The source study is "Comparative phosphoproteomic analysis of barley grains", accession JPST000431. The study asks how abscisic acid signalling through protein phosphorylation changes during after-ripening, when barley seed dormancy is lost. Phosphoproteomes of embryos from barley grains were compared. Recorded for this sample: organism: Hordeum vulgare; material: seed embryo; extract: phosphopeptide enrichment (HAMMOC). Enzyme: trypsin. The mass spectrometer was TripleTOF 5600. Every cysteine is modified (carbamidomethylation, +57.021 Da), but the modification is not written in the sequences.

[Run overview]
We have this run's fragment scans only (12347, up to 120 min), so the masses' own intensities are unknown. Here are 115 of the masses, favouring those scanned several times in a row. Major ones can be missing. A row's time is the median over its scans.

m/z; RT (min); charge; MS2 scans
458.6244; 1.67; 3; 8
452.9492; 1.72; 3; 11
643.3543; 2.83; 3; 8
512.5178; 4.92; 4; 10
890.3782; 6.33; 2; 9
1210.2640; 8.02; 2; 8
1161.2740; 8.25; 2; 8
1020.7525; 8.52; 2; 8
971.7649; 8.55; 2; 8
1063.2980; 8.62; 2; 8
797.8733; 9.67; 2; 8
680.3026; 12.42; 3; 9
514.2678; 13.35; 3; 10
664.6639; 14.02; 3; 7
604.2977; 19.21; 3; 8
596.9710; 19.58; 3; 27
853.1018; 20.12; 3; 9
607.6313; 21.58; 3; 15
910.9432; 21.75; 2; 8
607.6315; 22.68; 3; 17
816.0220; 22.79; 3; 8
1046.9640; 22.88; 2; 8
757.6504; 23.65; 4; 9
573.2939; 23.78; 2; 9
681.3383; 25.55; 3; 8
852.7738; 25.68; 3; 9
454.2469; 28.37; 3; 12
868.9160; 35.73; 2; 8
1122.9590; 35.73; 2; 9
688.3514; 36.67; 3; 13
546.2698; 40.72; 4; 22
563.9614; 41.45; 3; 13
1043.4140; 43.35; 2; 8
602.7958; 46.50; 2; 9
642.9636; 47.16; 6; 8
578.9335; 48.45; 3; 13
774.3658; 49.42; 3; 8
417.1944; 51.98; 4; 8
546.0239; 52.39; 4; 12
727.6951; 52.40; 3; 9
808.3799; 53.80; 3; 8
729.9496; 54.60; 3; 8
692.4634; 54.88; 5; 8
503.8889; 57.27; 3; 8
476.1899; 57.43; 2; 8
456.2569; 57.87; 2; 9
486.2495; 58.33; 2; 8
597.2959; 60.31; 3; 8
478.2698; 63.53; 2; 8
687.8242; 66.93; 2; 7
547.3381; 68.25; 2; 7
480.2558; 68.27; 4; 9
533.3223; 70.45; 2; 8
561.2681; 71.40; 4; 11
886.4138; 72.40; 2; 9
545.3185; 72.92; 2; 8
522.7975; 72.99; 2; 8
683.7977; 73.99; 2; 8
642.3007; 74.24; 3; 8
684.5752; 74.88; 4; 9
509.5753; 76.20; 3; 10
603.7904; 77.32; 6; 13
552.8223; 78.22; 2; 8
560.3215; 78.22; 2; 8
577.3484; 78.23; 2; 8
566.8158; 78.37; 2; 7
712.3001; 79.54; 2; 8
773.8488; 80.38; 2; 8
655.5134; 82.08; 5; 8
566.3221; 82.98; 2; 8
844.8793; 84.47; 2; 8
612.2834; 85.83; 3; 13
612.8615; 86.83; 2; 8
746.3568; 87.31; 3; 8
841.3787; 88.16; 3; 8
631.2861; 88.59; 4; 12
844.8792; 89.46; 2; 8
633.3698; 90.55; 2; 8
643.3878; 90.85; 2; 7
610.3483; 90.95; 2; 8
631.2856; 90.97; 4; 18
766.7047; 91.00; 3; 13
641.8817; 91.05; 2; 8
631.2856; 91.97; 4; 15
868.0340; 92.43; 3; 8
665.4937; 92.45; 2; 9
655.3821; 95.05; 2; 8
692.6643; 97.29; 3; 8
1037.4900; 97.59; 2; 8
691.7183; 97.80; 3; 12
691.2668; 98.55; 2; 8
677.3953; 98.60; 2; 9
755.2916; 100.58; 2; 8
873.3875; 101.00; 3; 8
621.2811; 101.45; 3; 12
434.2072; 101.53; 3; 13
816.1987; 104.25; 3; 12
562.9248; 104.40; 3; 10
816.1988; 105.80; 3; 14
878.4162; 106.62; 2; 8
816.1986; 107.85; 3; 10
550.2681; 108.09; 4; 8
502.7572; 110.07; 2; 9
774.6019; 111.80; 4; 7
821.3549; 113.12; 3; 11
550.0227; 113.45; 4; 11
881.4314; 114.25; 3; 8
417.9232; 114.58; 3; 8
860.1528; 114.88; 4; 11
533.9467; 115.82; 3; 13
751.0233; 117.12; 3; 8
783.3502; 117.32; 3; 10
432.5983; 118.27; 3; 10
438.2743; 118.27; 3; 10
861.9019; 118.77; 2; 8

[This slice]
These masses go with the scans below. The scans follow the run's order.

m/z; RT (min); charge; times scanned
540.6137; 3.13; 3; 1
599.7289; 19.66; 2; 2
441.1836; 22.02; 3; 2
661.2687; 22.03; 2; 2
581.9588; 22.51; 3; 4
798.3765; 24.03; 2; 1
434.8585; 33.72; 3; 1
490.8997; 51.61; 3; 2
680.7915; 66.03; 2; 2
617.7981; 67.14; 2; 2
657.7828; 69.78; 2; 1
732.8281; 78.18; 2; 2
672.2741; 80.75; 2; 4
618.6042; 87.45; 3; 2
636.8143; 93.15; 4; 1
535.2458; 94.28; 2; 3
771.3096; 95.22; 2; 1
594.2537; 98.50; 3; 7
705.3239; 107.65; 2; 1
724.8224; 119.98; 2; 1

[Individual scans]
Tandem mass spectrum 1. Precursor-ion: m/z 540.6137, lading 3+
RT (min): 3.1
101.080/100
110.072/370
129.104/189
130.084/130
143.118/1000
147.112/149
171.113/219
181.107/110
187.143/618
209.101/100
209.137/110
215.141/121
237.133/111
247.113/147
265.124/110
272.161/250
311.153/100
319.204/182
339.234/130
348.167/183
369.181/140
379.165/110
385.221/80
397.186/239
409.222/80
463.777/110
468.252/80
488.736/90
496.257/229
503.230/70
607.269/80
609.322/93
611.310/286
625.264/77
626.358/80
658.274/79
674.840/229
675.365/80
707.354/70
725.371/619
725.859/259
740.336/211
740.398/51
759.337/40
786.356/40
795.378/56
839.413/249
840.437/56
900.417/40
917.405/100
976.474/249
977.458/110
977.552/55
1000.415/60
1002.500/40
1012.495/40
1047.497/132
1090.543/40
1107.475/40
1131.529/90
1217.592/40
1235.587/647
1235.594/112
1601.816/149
Call: GITISTAHVEYETAK
Estimated probability: 0.99
Other candidates: nothing close
Identified fragments: 147.112 y1; 319.204 y3; 611.310 y5; 740.336 y6; 839.413 y7; 976.474 y8; 488.736 y8++; 1047.497 y9; 1235.587 y11; 674.840 y12++; 725.371 y13++; 171.113 b2; 272.161 b3; 129.104 y1-H2O; 130.084 y1-NH3; 1131.529 y10-NH3; 1217.592 y11-H2O; 626.358 b7-H2O; 496.257 b10-H2O++; 143.118 a2; 181.107 internal AH-CO; 187.143 internal IT-CO; 209.101 internal AH; 209.137 internal HV-CO; 215.141 internal IT; 237.133 internal HV; 409.222 internal TAHV; 110.072 imm. H

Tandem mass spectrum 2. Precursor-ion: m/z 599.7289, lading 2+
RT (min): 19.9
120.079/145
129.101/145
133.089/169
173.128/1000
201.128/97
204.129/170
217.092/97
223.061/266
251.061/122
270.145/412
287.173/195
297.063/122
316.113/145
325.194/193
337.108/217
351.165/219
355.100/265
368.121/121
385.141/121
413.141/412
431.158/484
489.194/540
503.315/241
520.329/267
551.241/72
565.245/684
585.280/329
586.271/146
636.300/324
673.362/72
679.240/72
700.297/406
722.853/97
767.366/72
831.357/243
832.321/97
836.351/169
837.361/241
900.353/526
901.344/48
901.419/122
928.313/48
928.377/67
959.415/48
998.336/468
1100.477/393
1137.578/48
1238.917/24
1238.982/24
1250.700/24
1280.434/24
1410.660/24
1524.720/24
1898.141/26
Call: SLS[+79.9663]MDSFM[+15.9949]GK
Estimated probability: 0.99
Other candidates: nothing close
Identified fragments: 351.165 y3; 585.280 y5; 700.297 y6; 998.336 y8; 368.121 b3; 129.101 y1-H2O; 287.173 y3-CH4SO; 636.300 y6-CH4SO; 900.353 y8-H3PO4; 270.145 b3-H3PO4; 173.128 a2; 120.079 imm. F

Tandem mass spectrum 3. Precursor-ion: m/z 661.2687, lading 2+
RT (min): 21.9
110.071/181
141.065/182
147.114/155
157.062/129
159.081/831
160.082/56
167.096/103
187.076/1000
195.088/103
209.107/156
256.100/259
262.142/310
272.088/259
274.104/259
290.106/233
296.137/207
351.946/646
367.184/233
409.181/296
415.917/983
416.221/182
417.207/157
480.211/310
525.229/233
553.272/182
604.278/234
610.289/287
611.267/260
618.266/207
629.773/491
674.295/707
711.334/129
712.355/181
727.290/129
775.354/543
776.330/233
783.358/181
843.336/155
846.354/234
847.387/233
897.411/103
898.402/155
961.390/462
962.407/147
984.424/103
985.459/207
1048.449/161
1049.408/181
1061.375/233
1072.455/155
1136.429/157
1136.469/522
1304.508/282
Call: DASSDATGHAM[+15.9949]DK
Estimated probability: 0.99
Other candidates: nothing close
Identified fragments: 147.114 y1; 262.142 y2; 409.181 y3; 480.211 y4; 674.295 y6; 775.354 y7; 961.390 y9; 1048.449 y10; 187.076 b2; 274.104 b3; 897.411 y9-CH4SO; 296.137 internal TGH; 110.071 imm. H

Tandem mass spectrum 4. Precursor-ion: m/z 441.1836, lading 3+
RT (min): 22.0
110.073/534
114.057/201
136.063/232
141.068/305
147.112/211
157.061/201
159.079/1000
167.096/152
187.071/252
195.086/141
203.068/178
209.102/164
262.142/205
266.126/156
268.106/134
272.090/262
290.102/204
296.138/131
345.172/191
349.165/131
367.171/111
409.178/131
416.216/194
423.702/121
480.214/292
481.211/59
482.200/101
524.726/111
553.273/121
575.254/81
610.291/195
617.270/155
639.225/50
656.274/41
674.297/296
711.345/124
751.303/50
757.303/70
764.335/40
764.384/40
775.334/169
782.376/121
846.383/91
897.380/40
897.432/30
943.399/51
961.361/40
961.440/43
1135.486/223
The same neutral mass as scan 3, at another charge and at about the same time. The peaks in common include that scan's b2, y1, y2, y3, y4 and y6.
Call: DASSDATGHAM[+15.9949]DK
Estimated probability: 0.99
Other candidates: nothing close
Identified fragments: 147.112 y1; 262.142 y2; 409.178 y3; 480.214 y4; 617.270 y5; 674.297 y6; 775.334 y7; 846.383 y8; 423.702 y8++; 481.211 y9++; 524.726 y10++; 1135.486 y11; 187.071 b2; 416.216 y4-CH4SO; 553.273 y5-CH4SO; 656.274 y6-H2O; 711.345 y7-CH4SO; 943.399 y9-H2O; 159.079 a2; 203.068 internal SD; 266.126 internal GHA; 272.090 internal SSD-H2O; 290.102 internal SSD; 296.138 internal TGH; 110.073 imm. H

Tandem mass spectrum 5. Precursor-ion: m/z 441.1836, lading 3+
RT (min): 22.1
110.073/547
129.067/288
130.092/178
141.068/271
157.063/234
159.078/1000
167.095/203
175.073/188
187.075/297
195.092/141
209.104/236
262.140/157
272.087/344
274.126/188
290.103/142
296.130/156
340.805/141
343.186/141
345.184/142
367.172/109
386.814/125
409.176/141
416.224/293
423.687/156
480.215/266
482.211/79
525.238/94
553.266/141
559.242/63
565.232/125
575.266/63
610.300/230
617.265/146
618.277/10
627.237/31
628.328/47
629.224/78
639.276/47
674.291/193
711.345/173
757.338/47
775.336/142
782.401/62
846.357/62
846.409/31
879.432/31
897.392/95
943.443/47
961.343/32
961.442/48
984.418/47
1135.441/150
Same precursor as scan 4 and at about the same time. Shared peaks include scan 4's b2, y2, y3, y4, y5, y6 and y7.
Call: DASSDATGHAM[+15.9949]DK
Estimated probability: 0.99
Other candidates: nothing close
Identified fragments: 262.140 y2; 409.176 y3; 480.215 y4; 617.265 y5; 674.291 y6; 775.336 y7; 423.687 y8++; 187.075 b2; 711.345 y7-CH4SO; 757.338 y7-H2O; 559.242 y11-H2O++; 159.078 a2; 367.172 internal ATGH; 110.073 imm. H

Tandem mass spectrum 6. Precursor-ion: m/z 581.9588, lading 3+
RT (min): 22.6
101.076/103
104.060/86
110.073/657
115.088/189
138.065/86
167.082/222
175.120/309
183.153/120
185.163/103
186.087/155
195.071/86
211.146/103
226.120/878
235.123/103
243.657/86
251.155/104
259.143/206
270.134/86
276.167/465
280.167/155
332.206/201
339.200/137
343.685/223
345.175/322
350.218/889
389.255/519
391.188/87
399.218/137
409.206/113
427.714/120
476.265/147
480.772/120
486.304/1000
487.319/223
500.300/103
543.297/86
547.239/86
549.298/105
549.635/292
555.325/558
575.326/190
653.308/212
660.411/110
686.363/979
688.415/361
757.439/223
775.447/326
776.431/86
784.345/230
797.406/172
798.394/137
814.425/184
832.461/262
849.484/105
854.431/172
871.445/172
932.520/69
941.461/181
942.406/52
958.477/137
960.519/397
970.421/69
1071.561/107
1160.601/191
Call: VLHPQLSGQMS[+79.9663]PLTR
Estimated probability: 0.99
Other candidates: nothing close
Identified fragments: 175.120 y1; 276.167 y2; 389.255 y3; 486.304 y4; 243.657 y4++; 653.308 y5; 784.345 y6; 350.218 b3; 575.326 b5; 688.415 b6; 775.447 b7; 832.461 b8; 960.519 b9; 480.772 b9++; 259.143 y2-NH3; 555.325 y5-H3PO4; 686.363 y6-H3PO4; 343.685 y6-H3PO4++; 814.425 y7-H3PO4; 871.445 y8-H3PO4; 958.477 y9-H3PO4; 1071.561 y10-H3PO4; 332.206 b3-H2O; 757.439 b7-H2O; 1160.601 b11-H3PO4; 185.163 a2; 549.298 precursor-H3PO4+++; 186.087 internal GQ; 211.146 internal PL; 226.120 internal PQ; 476.265 internal LHPQ; 110.073 imm. H

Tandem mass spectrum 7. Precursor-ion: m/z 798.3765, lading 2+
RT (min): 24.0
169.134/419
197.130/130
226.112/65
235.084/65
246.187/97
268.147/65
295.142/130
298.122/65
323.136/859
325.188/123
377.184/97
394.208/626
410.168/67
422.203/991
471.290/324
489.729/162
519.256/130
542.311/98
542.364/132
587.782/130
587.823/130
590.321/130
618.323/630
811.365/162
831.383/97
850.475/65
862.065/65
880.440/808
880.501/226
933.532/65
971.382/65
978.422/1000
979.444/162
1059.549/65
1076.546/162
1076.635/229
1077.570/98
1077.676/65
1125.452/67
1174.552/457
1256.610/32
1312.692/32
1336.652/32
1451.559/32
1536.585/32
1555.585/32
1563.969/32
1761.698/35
Call: [-17.0265]-QNPVPVPS[+79.9663]GDAPQVK
Estimated probability: 0.90
Other candidates: nothing close
Identified fragments: 471.290 y4; 978.422 y9; 1174.552 y11; 587.782 y11++; 323.136 b3; 422.203 b4; 519.256 b5; 618.323 b6; 1125.452 b11; 880.440 y9-H3PO4; 1256.610 y12-NH3; 295.142 a3; 394.208 a4; 169.134 internal PV-CO; 197.130 internal PV; 325.188 internal PQV

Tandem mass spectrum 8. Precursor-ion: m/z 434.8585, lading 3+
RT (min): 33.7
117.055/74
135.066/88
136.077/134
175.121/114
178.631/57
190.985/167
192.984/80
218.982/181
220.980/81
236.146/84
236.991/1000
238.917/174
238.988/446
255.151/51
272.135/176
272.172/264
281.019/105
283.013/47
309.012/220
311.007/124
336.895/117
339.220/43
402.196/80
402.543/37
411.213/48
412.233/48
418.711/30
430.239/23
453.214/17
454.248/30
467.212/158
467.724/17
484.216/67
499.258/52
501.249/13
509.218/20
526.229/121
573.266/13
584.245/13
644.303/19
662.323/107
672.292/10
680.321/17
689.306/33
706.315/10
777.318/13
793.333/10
Call: RRDDYSAS[+79.9663]PR
Estimated probability: 0.80
Other candidates: RRDDYS[+79.9663]ASPR (0.20)
The doubt is over which residue is modified.
Identified fragments (top candidate): 175.121 y1; 272.172 y2; 272.135 b4++; 706.315 b5; 412.233 y4-H3PO4; 499.258 y5-H3PO4; 662.323 y6-H3PO4; 411.213 b3-NH3; 526.229 b4-NH3; 689.306 b5-NH3; 467.212 b8-H3PO4++; 402.196 precursor-H3PO4+++; 136.077 imm. Y

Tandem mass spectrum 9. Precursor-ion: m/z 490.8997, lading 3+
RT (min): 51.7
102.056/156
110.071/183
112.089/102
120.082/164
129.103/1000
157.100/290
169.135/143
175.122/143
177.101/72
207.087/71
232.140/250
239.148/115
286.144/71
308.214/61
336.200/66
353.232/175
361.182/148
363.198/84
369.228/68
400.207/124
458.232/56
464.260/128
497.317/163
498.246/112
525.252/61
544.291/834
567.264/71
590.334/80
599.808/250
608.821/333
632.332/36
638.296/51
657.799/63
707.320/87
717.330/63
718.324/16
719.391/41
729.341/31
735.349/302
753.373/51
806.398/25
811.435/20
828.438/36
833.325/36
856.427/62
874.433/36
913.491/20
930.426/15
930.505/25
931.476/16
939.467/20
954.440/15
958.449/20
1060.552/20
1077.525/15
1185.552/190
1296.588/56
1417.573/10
Call: GVEPVRPAS[+79.9663]HEGR
Estimated probability: 0.99
Other candidates: nothing close
Identified fragments: 175.122 y1; 232.140 y2; 361.182 y3; 498.246 y4; 833.325 y7; 1185.552 y10; 657.799 y11++; 286.144 b3; 1296.588 b12; 567.264 y5-H3PO4; 638.296 y6-H3PO4; 735.349 y7-H3PO4; 544.291 y10-H3PO4++; 608.821 y11-H3PO4++; 599.808 b12-H3PO4++; 129.103 a2; 353.232 internal PVR; 102.056 imm. E; 110.071 imm. H; 112.089 imm. R-NH3

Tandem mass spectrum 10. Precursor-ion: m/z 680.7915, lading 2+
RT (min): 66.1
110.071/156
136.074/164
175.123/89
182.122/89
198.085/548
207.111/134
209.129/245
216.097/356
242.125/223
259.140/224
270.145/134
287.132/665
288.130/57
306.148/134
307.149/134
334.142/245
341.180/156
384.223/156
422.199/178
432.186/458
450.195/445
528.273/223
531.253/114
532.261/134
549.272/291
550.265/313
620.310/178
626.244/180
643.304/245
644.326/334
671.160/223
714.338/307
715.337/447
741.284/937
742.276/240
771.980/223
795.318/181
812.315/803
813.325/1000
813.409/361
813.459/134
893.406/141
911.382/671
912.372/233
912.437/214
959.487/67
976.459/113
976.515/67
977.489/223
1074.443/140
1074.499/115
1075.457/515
Call: unknown

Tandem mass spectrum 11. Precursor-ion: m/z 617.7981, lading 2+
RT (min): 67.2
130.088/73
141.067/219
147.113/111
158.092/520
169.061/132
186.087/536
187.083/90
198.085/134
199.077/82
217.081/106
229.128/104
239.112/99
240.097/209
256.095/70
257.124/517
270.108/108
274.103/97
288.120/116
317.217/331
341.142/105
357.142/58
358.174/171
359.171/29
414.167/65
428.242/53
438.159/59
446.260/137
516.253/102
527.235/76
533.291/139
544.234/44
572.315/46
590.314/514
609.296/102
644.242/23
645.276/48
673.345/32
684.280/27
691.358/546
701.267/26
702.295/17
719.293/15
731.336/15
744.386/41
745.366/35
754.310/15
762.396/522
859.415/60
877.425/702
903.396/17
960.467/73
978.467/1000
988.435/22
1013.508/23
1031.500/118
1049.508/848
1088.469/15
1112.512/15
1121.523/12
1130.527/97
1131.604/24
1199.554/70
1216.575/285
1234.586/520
Call: NAATDATGSEGLK
Estimated probability: 0.99
Other candidates: nothing close
Identified fragments: 147.113 y1; 317.217 y3; 446.260 y4; 533.291 y5; 590.314 y6; 691.358 y7; 762.396 y8; 877.425 y9; 978.467 y10; 1049.508 y11; 186.087 b2; 257.124 b3; 358.174 b4; 544.234 b6; 645.276 b7; 702.295 b8; 1088.469 b12; 130.088 y1-NH3; 428.242 y4-H2O; 673.345 y7-H2O; 744.386 y8-H2O; 745.366 y8-NH3; 859.415 y9-H2O; 960.467 y10-H2O; 1031.500 y11-H2O; 516.253 y11-H2O++; 169.061 b2-NH3; 239.112 b3-H2O; 240.097 b3-NH3; 341.142 b4-NH3; 158.092 a2; 229.128 a3; 1234.586 precursor; 217.081 internal TD; 270.108 internal ATD-H2O; 274.103 internal GSE; 288.120 internal ATD

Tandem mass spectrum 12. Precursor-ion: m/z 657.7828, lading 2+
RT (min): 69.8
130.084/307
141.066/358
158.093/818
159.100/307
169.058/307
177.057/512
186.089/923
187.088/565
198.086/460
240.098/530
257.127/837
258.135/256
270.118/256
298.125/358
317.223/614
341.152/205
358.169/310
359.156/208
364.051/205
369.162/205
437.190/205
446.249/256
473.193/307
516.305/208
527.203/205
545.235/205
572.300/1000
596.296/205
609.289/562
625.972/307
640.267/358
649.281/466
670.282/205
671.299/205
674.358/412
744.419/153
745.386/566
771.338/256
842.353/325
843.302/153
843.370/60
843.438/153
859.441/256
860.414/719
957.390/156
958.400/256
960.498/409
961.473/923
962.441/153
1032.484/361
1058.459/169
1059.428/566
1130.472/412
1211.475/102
Relative to scan 11, this peptide measures about 79.97 Da heavier. Recurring here: scan 11's b2, b3, b4 and y3. Moved by the same mass: that scan's y6 to 670.282, y7 to 771.338, y8 to 842.353, y9 to 957.390, y10 to 1058.459.
Call: NAATDATGS[+79.9663]EGLK
Estimated probability: 0.98
Other candidates: nothing close
Identified fragments: 317.223 y3; 670.282 y6; 771.338 y7; 842.353 y8; 957.390 y9; 1058.459 y10; 186.089 b2; 257.127 b3; 358.169 b4; 473.193 b5; 130.084 y1-NH3; 572.300 y6-H3PO4; 169.058 b2-NH3; 240.098 b3-NH3; 341.152 b4-NH3; 527.203 b6-NH3; 158.093 a2; 649.281 precursor-NH3++; 359.156 internal AATD

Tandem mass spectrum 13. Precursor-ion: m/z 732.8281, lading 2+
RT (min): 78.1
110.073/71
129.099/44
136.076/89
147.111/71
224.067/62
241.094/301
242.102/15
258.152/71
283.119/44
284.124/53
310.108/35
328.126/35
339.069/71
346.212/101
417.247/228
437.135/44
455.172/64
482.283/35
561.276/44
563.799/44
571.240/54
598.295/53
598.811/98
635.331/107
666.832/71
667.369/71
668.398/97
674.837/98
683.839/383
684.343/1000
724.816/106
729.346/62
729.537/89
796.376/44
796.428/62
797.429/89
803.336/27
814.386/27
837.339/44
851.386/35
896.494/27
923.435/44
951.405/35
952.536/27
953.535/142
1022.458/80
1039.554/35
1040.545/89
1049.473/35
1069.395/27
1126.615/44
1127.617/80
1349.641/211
Call: NGS[+79.9663]SSGVEHLAAQK
Estimated probability: 0.98
Other candidates: nothing close
Identified fragments: 147.111 y1; 346.212 y3; 417.247 y4; 796.428 y7; 952.536 y9; 1039.554 y10; 563.799 y11++; 339.069 b3; 598.295 y12-H3PO4++; 241.094 b3-H3PO4; 328.126 b4-H3PO4; 571.240 b7-H3PO4; 837.339 b9-H3PO4; 683.839 precursor-H3PO4++; 110.073 imm. H

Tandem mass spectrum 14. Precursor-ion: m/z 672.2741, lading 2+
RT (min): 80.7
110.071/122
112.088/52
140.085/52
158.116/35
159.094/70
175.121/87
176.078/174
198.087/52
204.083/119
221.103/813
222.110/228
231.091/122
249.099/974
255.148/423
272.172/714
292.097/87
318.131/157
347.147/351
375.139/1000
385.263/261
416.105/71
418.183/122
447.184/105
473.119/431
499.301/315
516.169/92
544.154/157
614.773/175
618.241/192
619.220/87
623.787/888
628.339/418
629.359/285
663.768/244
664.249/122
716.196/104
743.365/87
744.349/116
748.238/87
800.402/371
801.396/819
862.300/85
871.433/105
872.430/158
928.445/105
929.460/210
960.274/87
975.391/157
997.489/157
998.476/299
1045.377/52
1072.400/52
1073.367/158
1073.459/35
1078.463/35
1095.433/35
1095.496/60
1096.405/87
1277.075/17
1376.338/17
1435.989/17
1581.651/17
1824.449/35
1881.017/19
Call: [-17.0265]-QHS[+79.9663]GAGDENLPR
Estimated probability: 0.99
Other candidates: nothing close
Identified fragments: 175.121 y1; 272.172 y2; 385.263 y3; 499.301 y4; 628.339 y5; 743.365 y6; 800.402 y7; 871.433 y8; 928.445 y9; 1095.433 y10; 249.099 b2; 473.119 b4; 544.154 b5; 716.196 b7; 255.148 y2-NH3; 997.489 y10-H3PO4; 231.091 b2-H2O; 375.139 b4-H3PO4; 221.103 a2; 663.768 precursor-NH3++; 110.071 imm. H; 112.088 imm. R-NH3

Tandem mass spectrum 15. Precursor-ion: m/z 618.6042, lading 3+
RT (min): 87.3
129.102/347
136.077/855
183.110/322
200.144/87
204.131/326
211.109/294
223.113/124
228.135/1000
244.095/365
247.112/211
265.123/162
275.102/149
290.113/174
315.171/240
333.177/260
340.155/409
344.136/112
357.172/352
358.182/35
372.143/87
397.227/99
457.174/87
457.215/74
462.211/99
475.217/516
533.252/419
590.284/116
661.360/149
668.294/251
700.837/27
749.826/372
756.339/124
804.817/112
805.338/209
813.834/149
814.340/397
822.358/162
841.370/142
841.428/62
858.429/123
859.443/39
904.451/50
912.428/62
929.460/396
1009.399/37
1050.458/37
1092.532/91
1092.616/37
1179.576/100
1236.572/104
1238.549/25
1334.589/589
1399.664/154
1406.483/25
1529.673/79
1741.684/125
Call: LNEYGSYAS[+79.9663]QKAEEGK
Estimated probability: 0.99
Other candidates: nothing close
Identified fragments: 204.131 y2; 333.177 y3; 462.211 y4; 533.252 y5; 661.360 y6; 813.834 y14++; 228.135 b2; 357.172 b3; 129.102 y1-H2O; 315.171 y3-H2O; 858.429 y8-H3PO4; 929.460 y9-H3PO4; 1092.532 y10-H3PO4; 1179.576 y11-H3PO4; 590.284 y11-H3PO4++; 1236.572 y12-H3PO4; 1399.664 y13-H3PO4; 804.817 y14-H2O++; 805.338 y14-NH3++; 211.109 b2-NH3; 340.155 b3-NH3; 136.077 imm. Y

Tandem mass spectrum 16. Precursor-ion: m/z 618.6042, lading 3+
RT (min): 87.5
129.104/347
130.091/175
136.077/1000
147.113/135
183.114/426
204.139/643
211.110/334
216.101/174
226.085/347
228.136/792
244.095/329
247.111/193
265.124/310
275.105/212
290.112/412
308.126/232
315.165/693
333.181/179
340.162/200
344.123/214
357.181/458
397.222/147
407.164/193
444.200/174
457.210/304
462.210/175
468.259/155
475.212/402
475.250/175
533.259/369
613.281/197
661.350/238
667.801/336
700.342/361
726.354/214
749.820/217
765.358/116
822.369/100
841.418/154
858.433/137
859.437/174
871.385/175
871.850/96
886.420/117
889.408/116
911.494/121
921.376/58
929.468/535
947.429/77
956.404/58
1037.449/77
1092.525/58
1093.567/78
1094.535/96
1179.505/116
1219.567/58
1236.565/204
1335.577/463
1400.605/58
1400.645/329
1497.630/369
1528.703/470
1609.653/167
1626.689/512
Same precursor as scan 15 and at about the same time. Recurring here: scan 15's b2, b3, y3, y5 and y6.
Call: LNEYGSYAS[+79.9663]QKAEEGK
Estimated probability: 0.98
Other candidates: nothing close
Identified fragments: 147.113 y1; 333.181 y3; 533.259 y5; 661.350 y6; 956.404 y8; 1497.630 y13; 1626.689 y14; 228.136 b2; 357.181 b3; 129.104 y1-H2O; 315.165 y3-H2O; 444.200 y4-H2O; 858.433 y8-H3PO4; 929.468 y9-H3PO4; 1092.525 y10-H3PO4; 1236.565 y12-H3PO4; 700.342 y13-H3PO4++; 1528.703 y14-H3PO4; 1609.653 y14-NH3; 211.110 b2-NH3; 216.101 internal NE-CO; 226.085 internal NE-H2O; 244.095 internal NE; 290.112 internal YGS-H2O; 308.126 internal YGS; 136.077 imm. Y

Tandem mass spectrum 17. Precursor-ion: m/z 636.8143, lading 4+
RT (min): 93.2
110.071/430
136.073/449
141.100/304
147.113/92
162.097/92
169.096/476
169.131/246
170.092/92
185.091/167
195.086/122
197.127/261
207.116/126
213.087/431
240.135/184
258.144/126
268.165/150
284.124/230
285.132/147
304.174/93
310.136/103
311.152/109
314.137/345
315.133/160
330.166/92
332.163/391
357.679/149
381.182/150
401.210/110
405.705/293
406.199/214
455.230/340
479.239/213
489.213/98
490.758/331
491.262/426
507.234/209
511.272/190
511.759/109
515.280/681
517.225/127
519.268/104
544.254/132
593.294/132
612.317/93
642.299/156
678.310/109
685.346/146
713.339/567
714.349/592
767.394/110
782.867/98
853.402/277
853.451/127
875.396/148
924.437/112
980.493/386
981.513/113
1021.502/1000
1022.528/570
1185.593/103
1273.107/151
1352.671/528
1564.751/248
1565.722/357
Call: GHHGPVGAPVAPDPAYPASGGHPAAEK
Estimated probability: 0.90
Other candidates: nothing close
Identified fragments: 147.113 y1; 515.280 y5; 258.144 y5++; 853.402 y9; 924.437 y10; 1021.502 y11; 1352.671 y14; 1564.751 y16; 782.867 y16++; 195.086 b2; 642.299 b7; 713.339 b8; 405.705 b9++; 455.230 b10++; 980.493 b11; 490.758 b11++; 330.166 y3-NH3; 401.210 y4-NH3; 314.137 b3-H2O; 685.346 a8; 141.100 internal AP-CO; 169.096 internal AP; 169.131 internal PV-CO; 185.091 internal PD-CO; 197.127 internal PV; 213.087 internal PD; 240.135 internal PAA; 268.165 internal APV; 284.124 internal APD; 310.136 internal PDP; 110.071 imm. H; 136.073 imm. Y

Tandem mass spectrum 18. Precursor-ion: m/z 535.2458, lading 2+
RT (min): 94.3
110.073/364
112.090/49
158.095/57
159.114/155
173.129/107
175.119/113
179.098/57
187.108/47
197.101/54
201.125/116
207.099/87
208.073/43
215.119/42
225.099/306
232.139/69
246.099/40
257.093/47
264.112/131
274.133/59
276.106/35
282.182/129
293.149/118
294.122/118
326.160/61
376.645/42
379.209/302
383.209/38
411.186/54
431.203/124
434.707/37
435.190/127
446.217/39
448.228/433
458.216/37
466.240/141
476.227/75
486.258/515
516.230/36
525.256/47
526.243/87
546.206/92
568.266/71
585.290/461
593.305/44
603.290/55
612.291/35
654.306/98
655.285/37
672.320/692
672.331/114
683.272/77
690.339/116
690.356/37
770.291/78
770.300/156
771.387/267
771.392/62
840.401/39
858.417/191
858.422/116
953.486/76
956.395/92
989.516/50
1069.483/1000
Call: LSVSHS[+79.9663]FGR
Estimated probability: 0.99
Other candidates: nothing close
Identified fragments: 175.119 y1; 232.139 y2; 379.209 y3; 546.206 y4; 683.272 y5; 770.300 y6; 435.190 y7++; 956.395 y8; 201.125 b2; 158.095 y1-NH3; 448.228 y4-H3PO4; 585.290 y5-H3PO4; 293.149 y5-H3PO4++; 672.320 y6-H3PO4; 376.645 y6-H2O++; 771.392 y7-H3PO4; 858.422 y8-H3PO4; 282.182 b3-H2O; 593.305 b6-H3PO4; 173.129 a2; 486.258 precursor-H3PO4++; 526.243 precursor-H2O++; 1069.483 precursor; 159.114 internal SV-CO; 187.108 internal SV; 225.099 internal SH; 110.073 imm. H

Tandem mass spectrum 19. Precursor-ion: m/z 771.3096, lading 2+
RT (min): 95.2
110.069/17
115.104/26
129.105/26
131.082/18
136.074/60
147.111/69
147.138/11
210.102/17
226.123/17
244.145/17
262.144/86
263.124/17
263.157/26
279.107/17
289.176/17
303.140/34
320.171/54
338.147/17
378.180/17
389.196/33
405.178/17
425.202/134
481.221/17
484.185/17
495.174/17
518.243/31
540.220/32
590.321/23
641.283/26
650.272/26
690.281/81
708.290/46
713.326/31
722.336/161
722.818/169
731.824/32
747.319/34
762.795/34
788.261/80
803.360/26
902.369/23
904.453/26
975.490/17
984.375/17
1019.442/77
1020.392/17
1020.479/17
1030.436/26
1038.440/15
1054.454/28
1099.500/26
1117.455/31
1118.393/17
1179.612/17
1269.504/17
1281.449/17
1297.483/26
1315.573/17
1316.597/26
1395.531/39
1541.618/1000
Call: YRS[+79.9663]EGDITDYDK
Estimated probability: 0.99
Other candidates: nothing close
Identified fragments: 147.111 y1; 262.144 y2; 425.202 y3; 540.220 y4; 641.283 y5; 320.171 b2; 788.261 b6; 1395.531 b11; 1038.440 y9-NH3; 303.140 b2-NH3; 389.196 b3-H3PO4; 518.243 b4-H3PO4; 690.281 b6-H3PO4; 803.360 b7-H3PO4; 984.375 b8-H2O; 1019.442 b9-H3PO4; 722.336 precursor-H3PO4++; 762.795 precursor-NH3++; 1541.618 precursor; 495.174 internal TDYD; 136.074 imm. Y

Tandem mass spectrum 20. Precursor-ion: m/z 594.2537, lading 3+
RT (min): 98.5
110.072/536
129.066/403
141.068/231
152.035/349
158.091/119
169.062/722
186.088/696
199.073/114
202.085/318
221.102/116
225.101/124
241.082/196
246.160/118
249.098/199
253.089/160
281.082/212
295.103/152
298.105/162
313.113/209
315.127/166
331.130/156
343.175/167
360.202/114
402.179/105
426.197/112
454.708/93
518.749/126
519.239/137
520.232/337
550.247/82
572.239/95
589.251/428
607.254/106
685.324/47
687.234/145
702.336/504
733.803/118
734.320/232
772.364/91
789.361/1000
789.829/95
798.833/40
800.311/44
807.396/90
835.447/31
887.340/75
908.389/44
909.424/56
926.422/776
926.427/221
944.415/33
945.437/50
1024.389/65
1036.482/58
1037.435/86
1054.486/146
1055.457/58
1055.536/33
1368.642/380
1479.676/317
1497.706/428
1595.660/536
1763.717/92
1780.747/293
Call: GQESNLQHSLS[+79.9663]CNAR
Estimated probability: 0.99
Other candidates: nothing close
Identified fragments: 246.160 y2; 360.202 y3; 520.232 y4; 687.234 y5; 800.311 y6; 887.340 y7; 1024.389 y8; 733.803 y12++; 1595.660 y13; 186.088 b2; 315.127 b3; 343.175 y3-NH3; 589.251 y5-H3PO4; 702.336 y6-H3PO4; 789.361 y7-H3PO4; 926.427 y8-H3PO4; 1054.486 y9-H3PO4; 1368.642 y12-H3PO4; 1497.706 y13-H3PO4; 789.829 y13-NH3++; 169.062 b2-NH3; 298.105 b3-NH3; 158.091 a2; 1780.747 precursor; 110.072 imm. H

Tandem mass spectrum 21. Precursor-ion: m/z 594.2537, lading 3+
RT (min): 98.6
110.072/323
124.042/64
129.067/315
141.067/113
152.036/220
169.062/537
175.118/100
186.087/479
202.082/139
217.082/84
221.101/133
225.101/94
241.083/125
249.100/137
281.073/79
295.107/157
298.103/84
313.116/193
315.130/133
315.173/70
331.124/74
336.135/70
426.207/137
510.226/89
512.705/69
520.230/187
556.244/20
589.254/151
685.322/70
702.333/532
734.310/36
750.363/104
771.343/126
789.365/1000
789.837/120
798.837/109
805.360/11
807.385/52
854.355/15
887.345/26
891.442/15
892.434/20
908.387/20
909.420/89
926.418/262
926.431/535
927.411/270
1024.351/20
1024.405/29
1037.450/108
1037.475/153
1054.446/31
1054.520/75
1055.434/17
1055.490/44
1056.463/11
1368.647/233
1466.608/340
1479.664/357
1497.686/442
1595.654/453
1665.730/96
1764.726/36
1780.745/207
The same precursor as scan 20 and at about the same time. The peaks in common include scan 20's b2, b3, y4, y7, y8 and y13.
Call: GQESNLQHSLS[+79.9663]CNAR
Estimated probability: 0.99
Other candidates: nothing close
Identified fragments: 175.118 y1; 520.230 y4; 887.345 y7; 1024.405 y8; 512.705 y8++; 1466.608 y12; 1595.654 y13; 186.087 b2; 315.130 b3; 589.254 y5-H3PO4; 702.333 y6-H3PO4; 789.365 y7-H3PO4; 926.431 y8-H3PO4; 1368.647 y12-H3PO4; 1497.686 y13-H3PO4; 169.062 b2-NH3; 298.103 b3-NH3; 1780.745 precursor; 202.082 internal SN; 217.082 internal ES; 313.116 internal ESN-H2O; 331.124 internal ESN; 110.072 imm. H

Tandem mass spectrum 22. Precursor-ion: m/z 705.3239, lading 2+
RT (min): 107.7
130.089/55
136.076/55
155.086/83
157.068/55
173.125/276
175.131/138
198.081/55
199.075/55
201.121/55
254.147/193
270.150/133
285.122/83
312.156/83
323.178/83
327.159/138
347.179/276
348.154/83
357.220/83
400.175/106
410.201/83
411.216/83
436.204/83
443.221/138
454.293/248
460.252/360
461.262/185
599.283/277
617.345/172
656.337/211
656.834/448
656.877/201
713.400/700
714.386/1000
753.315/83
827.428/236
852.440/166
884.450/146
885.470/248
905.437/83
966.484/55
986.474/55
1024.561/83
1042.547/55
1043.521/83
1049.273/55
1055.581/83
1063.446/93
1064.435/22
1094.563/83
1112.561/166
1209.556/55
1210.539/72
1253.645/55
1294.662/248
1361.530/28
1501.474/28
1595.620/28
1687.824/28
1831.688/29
Call: SIS[+79.9663]GTGNPGVIGDR
Estimated probability: 0.75
Other candidates: S[+79.9663]ISGTGNPGVIGDR (0.10); SISGT[+79.9663]GNPGVIGDR (0.05)
The doubt is over which residue is modified.
Identified fragments (top candidate): 460.252 y4; 713.400 y7; 827.428 y8; 884.450 y9; 1042.547 y11; 201.121 b2; 443.221 y4-NH3; 270.150 b3-H3PO4; 599.283 b7-H3PO4; 173.125 a2; 656.337 precursor-H3PO4++; 254.147 internal PGV

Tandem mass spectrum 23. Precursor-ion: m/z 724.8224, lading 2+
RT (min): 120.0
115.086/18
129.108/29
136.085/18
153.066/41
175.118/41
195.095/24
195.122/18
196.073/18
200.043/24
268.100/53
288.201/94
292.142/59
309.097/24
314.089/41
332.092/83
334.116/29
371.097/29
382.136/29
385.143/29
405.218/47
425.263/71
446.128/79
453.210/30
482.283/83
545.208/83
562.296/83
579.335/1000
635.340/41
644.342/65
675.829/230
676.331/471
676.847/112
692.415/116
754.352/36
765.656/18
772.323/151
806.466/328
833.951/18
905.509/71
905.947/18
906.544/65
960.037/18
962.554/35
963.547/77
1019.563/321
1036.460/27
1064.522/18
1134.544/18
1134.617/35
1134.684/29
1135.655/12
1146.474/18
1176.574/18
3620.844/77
Call: S[+79.9663]M[+15.9949]DGGVNLPGHLR
Estimated probability: 0.99
Other candidates: nothing close
Identified fragments: 175.118 y1; 288.201 y2; 425.263 y3; 482.283 y4; 579.335 y5; 692.415 y6; 806.466 y7; 962.554 y9; 1019.563 y10; 1134.617 y11; 332.092 b3-H3PO4; 446.128 b5-H3PO4; 545.208 b6-H3PO4; 772.323 b8-H3PO4; 675.829 precursor-H3PO4++; 292.142 internal PGH

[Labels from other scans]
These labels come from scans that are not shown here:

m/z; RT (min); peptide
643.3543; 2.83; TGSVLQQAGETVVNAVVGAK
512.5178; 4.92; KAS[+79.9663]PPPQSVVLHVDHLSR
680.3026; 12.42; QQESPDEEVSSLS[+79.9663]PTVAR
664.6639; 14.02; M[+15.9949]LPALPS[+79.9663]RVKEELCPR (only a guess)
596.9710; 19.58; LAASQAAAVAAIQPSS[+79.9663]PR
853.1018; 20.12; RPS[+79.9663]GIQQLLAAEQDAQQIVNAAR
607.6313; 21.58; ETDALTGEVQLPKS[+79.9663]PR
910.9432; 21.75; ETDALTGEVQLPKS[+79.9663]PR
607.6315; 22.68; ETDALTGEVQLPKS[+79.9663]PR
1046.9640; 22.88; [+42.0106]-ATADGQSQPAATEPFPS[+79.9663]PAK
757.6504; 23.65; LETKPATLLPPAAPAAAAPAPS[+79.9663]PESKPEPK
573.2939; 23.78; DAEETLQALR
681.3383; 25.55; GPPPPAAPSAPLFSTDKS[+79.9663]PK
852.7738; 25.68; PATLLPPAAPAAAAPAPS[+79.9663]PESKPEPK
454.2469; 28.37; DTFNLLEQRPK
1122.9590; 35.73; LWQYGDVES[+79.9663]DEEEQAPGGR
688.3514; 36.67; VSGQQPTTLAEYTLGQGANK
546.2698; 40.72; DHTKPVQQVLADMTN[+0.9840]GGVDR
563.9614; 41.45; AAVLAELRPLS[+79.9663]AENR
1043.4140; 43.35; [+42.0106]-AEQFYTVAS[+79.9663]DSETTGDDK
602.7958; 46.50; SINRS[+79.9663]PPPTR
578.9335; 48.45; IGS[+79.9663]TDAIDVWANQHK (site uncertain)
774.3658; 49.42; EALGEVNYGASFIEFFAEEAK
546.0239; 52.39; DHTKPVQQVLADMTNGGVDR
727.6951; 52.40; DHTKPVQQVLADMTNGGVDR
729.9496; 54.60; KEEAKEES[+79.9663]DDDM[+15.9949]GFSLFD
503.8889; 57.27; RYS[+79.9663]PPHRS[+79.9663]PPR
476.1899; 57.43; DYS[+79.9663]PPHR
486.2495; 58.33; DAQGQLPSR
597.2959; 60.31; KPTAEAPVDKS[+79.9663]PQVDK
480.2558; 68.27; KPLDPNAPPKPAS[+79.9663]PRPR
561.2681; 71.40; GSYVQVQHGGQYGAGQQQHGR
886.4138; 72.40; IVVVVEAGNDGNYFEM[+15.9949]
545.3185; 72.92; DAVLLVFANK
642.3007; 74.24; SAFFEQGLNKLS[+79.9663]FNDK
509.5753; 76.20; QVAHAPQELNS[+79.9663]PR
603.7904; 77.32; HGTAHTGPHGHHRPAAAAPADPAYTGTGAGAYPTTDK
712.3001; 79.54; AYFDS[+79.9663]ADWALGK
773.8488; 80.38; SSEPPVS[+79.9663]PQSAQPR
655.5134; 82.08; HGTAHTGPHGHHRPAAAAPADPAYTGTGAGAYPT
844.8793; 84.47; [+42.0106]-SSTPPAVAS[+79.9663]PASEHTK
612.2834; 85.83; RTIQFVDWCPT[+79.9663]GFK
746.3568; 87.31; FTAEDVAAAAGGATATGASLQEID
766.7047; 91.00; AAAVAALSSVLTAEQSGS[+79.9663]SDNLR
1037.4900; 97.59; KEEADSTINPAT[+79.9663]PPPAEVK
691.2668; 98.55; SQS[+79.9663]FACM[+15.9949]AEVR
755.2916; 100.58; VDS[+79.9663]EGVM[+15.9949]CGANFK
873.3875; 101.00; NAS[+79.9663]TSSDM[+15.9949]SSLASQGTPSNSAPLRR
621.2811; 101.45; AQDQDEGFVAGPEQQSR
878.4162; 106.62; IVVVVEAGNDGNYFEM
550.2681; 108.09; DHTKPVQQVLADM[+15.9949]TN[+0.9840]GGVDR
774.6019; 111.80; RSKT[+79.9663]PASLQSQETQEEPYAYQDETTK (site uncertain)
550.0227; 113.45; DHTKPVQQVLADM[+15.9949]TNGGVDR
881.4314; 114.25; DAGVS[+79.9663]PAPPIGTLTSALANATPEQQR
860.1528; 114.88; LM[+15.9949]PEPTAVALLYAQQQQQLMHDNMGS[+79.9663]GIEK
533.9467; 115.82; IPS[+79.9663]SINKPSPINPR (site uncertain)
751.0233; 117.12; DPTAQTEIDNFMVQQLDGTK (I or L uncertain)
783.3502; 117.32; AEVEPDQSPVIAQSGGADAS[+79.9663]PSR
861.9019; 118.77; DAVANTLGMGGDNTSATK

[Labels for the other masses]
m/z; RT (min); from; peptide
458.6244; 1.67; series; likely an ethoxylated polymer, in a series 44.026 Da apart in neutral mass
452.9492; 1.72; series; likely an ethoxylated polymer, in a series 44.026 Da apart in neutral mass
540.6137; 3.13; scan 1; GITISTAHVEYETAK
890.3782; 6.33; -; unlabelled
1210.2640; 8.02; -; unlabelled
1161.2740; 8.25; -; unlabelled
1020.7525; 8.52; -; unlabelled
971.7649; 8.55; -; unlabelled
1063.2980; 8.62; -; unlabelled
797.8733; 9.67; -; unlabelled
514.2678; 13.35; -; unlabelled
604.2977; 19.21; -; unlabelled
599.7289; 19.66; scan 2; SLS[+79.9663]MDSFM[+15.9949]GK
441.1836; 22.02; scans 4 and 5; DASSDATGHAM[+15.9949]DK
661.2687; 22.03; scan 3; DASSDATGHAM[+15.9949]DK
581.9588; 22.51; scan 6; VLHPQLSGQMS[+79.9663]PLTR
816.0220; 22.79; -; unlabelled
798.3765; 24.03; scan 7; [-17.0265]-QNPVPVPS[+79.9663]GDAPQVK
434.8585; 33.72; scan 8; RRDDYSAS[+79.9663]PR (site uncertain)
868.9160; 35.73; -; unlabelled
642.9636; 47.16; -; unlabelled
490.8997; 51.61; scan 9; GVEPVRPAS[+79.9663]HEGR
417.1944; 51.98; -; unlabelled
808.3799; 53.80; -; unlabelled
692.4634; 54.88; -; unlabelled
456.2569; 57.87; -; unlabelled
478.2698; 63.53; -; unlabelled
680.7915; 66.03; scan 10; unlabelled
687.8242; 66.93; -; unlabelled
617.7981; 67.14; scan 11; NAATDATGSEGLK
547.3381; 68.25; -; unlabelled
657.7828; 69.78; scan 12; NAATDATGS[+79.9663]EGLK
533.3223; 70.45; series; likely an ethoxylated polymer, in a series 44.026 Da apart in neutral mass
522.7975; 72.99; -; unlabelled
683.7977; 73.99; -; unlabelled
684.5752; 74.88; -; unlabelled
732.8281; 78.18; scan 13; NGS[+79.9663]SSGVEHLAAQK
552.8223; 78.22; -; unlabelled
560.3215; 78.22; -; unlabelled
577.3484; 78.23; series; likely an ethoxylated polymer, in a series 44.026 Da apart in neutral mass
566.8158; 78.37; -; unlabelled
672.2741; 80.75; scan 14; [-17.0265]-QHS[+79.9663]GAGDENLPR
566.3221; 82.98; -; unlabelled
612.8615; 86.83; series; likely an ethoxylated polymer, in a series 44.026 Da apart in neutral mass
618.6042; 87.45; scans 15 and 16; LNEYGSYAS[+79.9663]QKAEEGK
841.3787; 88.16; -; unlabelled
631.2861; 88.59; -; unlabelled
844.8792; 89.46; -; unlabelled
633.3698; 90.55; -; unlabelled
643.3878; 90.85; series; likely an ethoxylated polymer, in a series 44.026 Da apart in neutral mass
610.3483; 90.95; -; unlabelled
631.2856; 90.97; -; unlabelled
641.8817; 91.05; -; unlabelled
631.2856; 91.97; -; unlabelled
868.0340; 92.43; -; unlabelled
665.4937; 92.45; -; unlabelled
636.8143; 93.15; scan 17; GHHGPVGAPVAPDPAYPASGGHPAAEK
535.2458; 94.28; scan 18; LSVSHS[+79.9663]FGR
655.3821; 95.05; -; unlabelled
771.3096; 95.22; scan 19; YRS[+79.9663]EGDITDYDK
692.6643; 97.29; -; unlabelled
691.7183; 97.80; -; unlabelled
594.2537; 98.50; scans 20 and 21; GQESNLQHSLS[+79.9663]CNAR
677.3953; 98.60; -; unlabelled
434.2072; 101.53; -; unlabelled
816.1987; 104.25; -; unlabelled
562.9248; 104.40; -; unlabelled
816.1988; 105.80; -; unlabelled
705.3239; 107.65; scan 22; SIS[+79.9663]GTGNPGVIGDR (site uncertain)
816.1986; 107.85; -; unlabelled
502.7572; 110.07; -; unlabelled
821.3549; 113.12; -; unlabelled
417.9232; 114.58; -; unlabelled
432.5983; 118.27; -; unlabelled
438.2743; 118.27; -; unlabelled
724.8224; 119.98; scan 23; S[+79.9663]M[+15.9949]DGGVNLPGHLR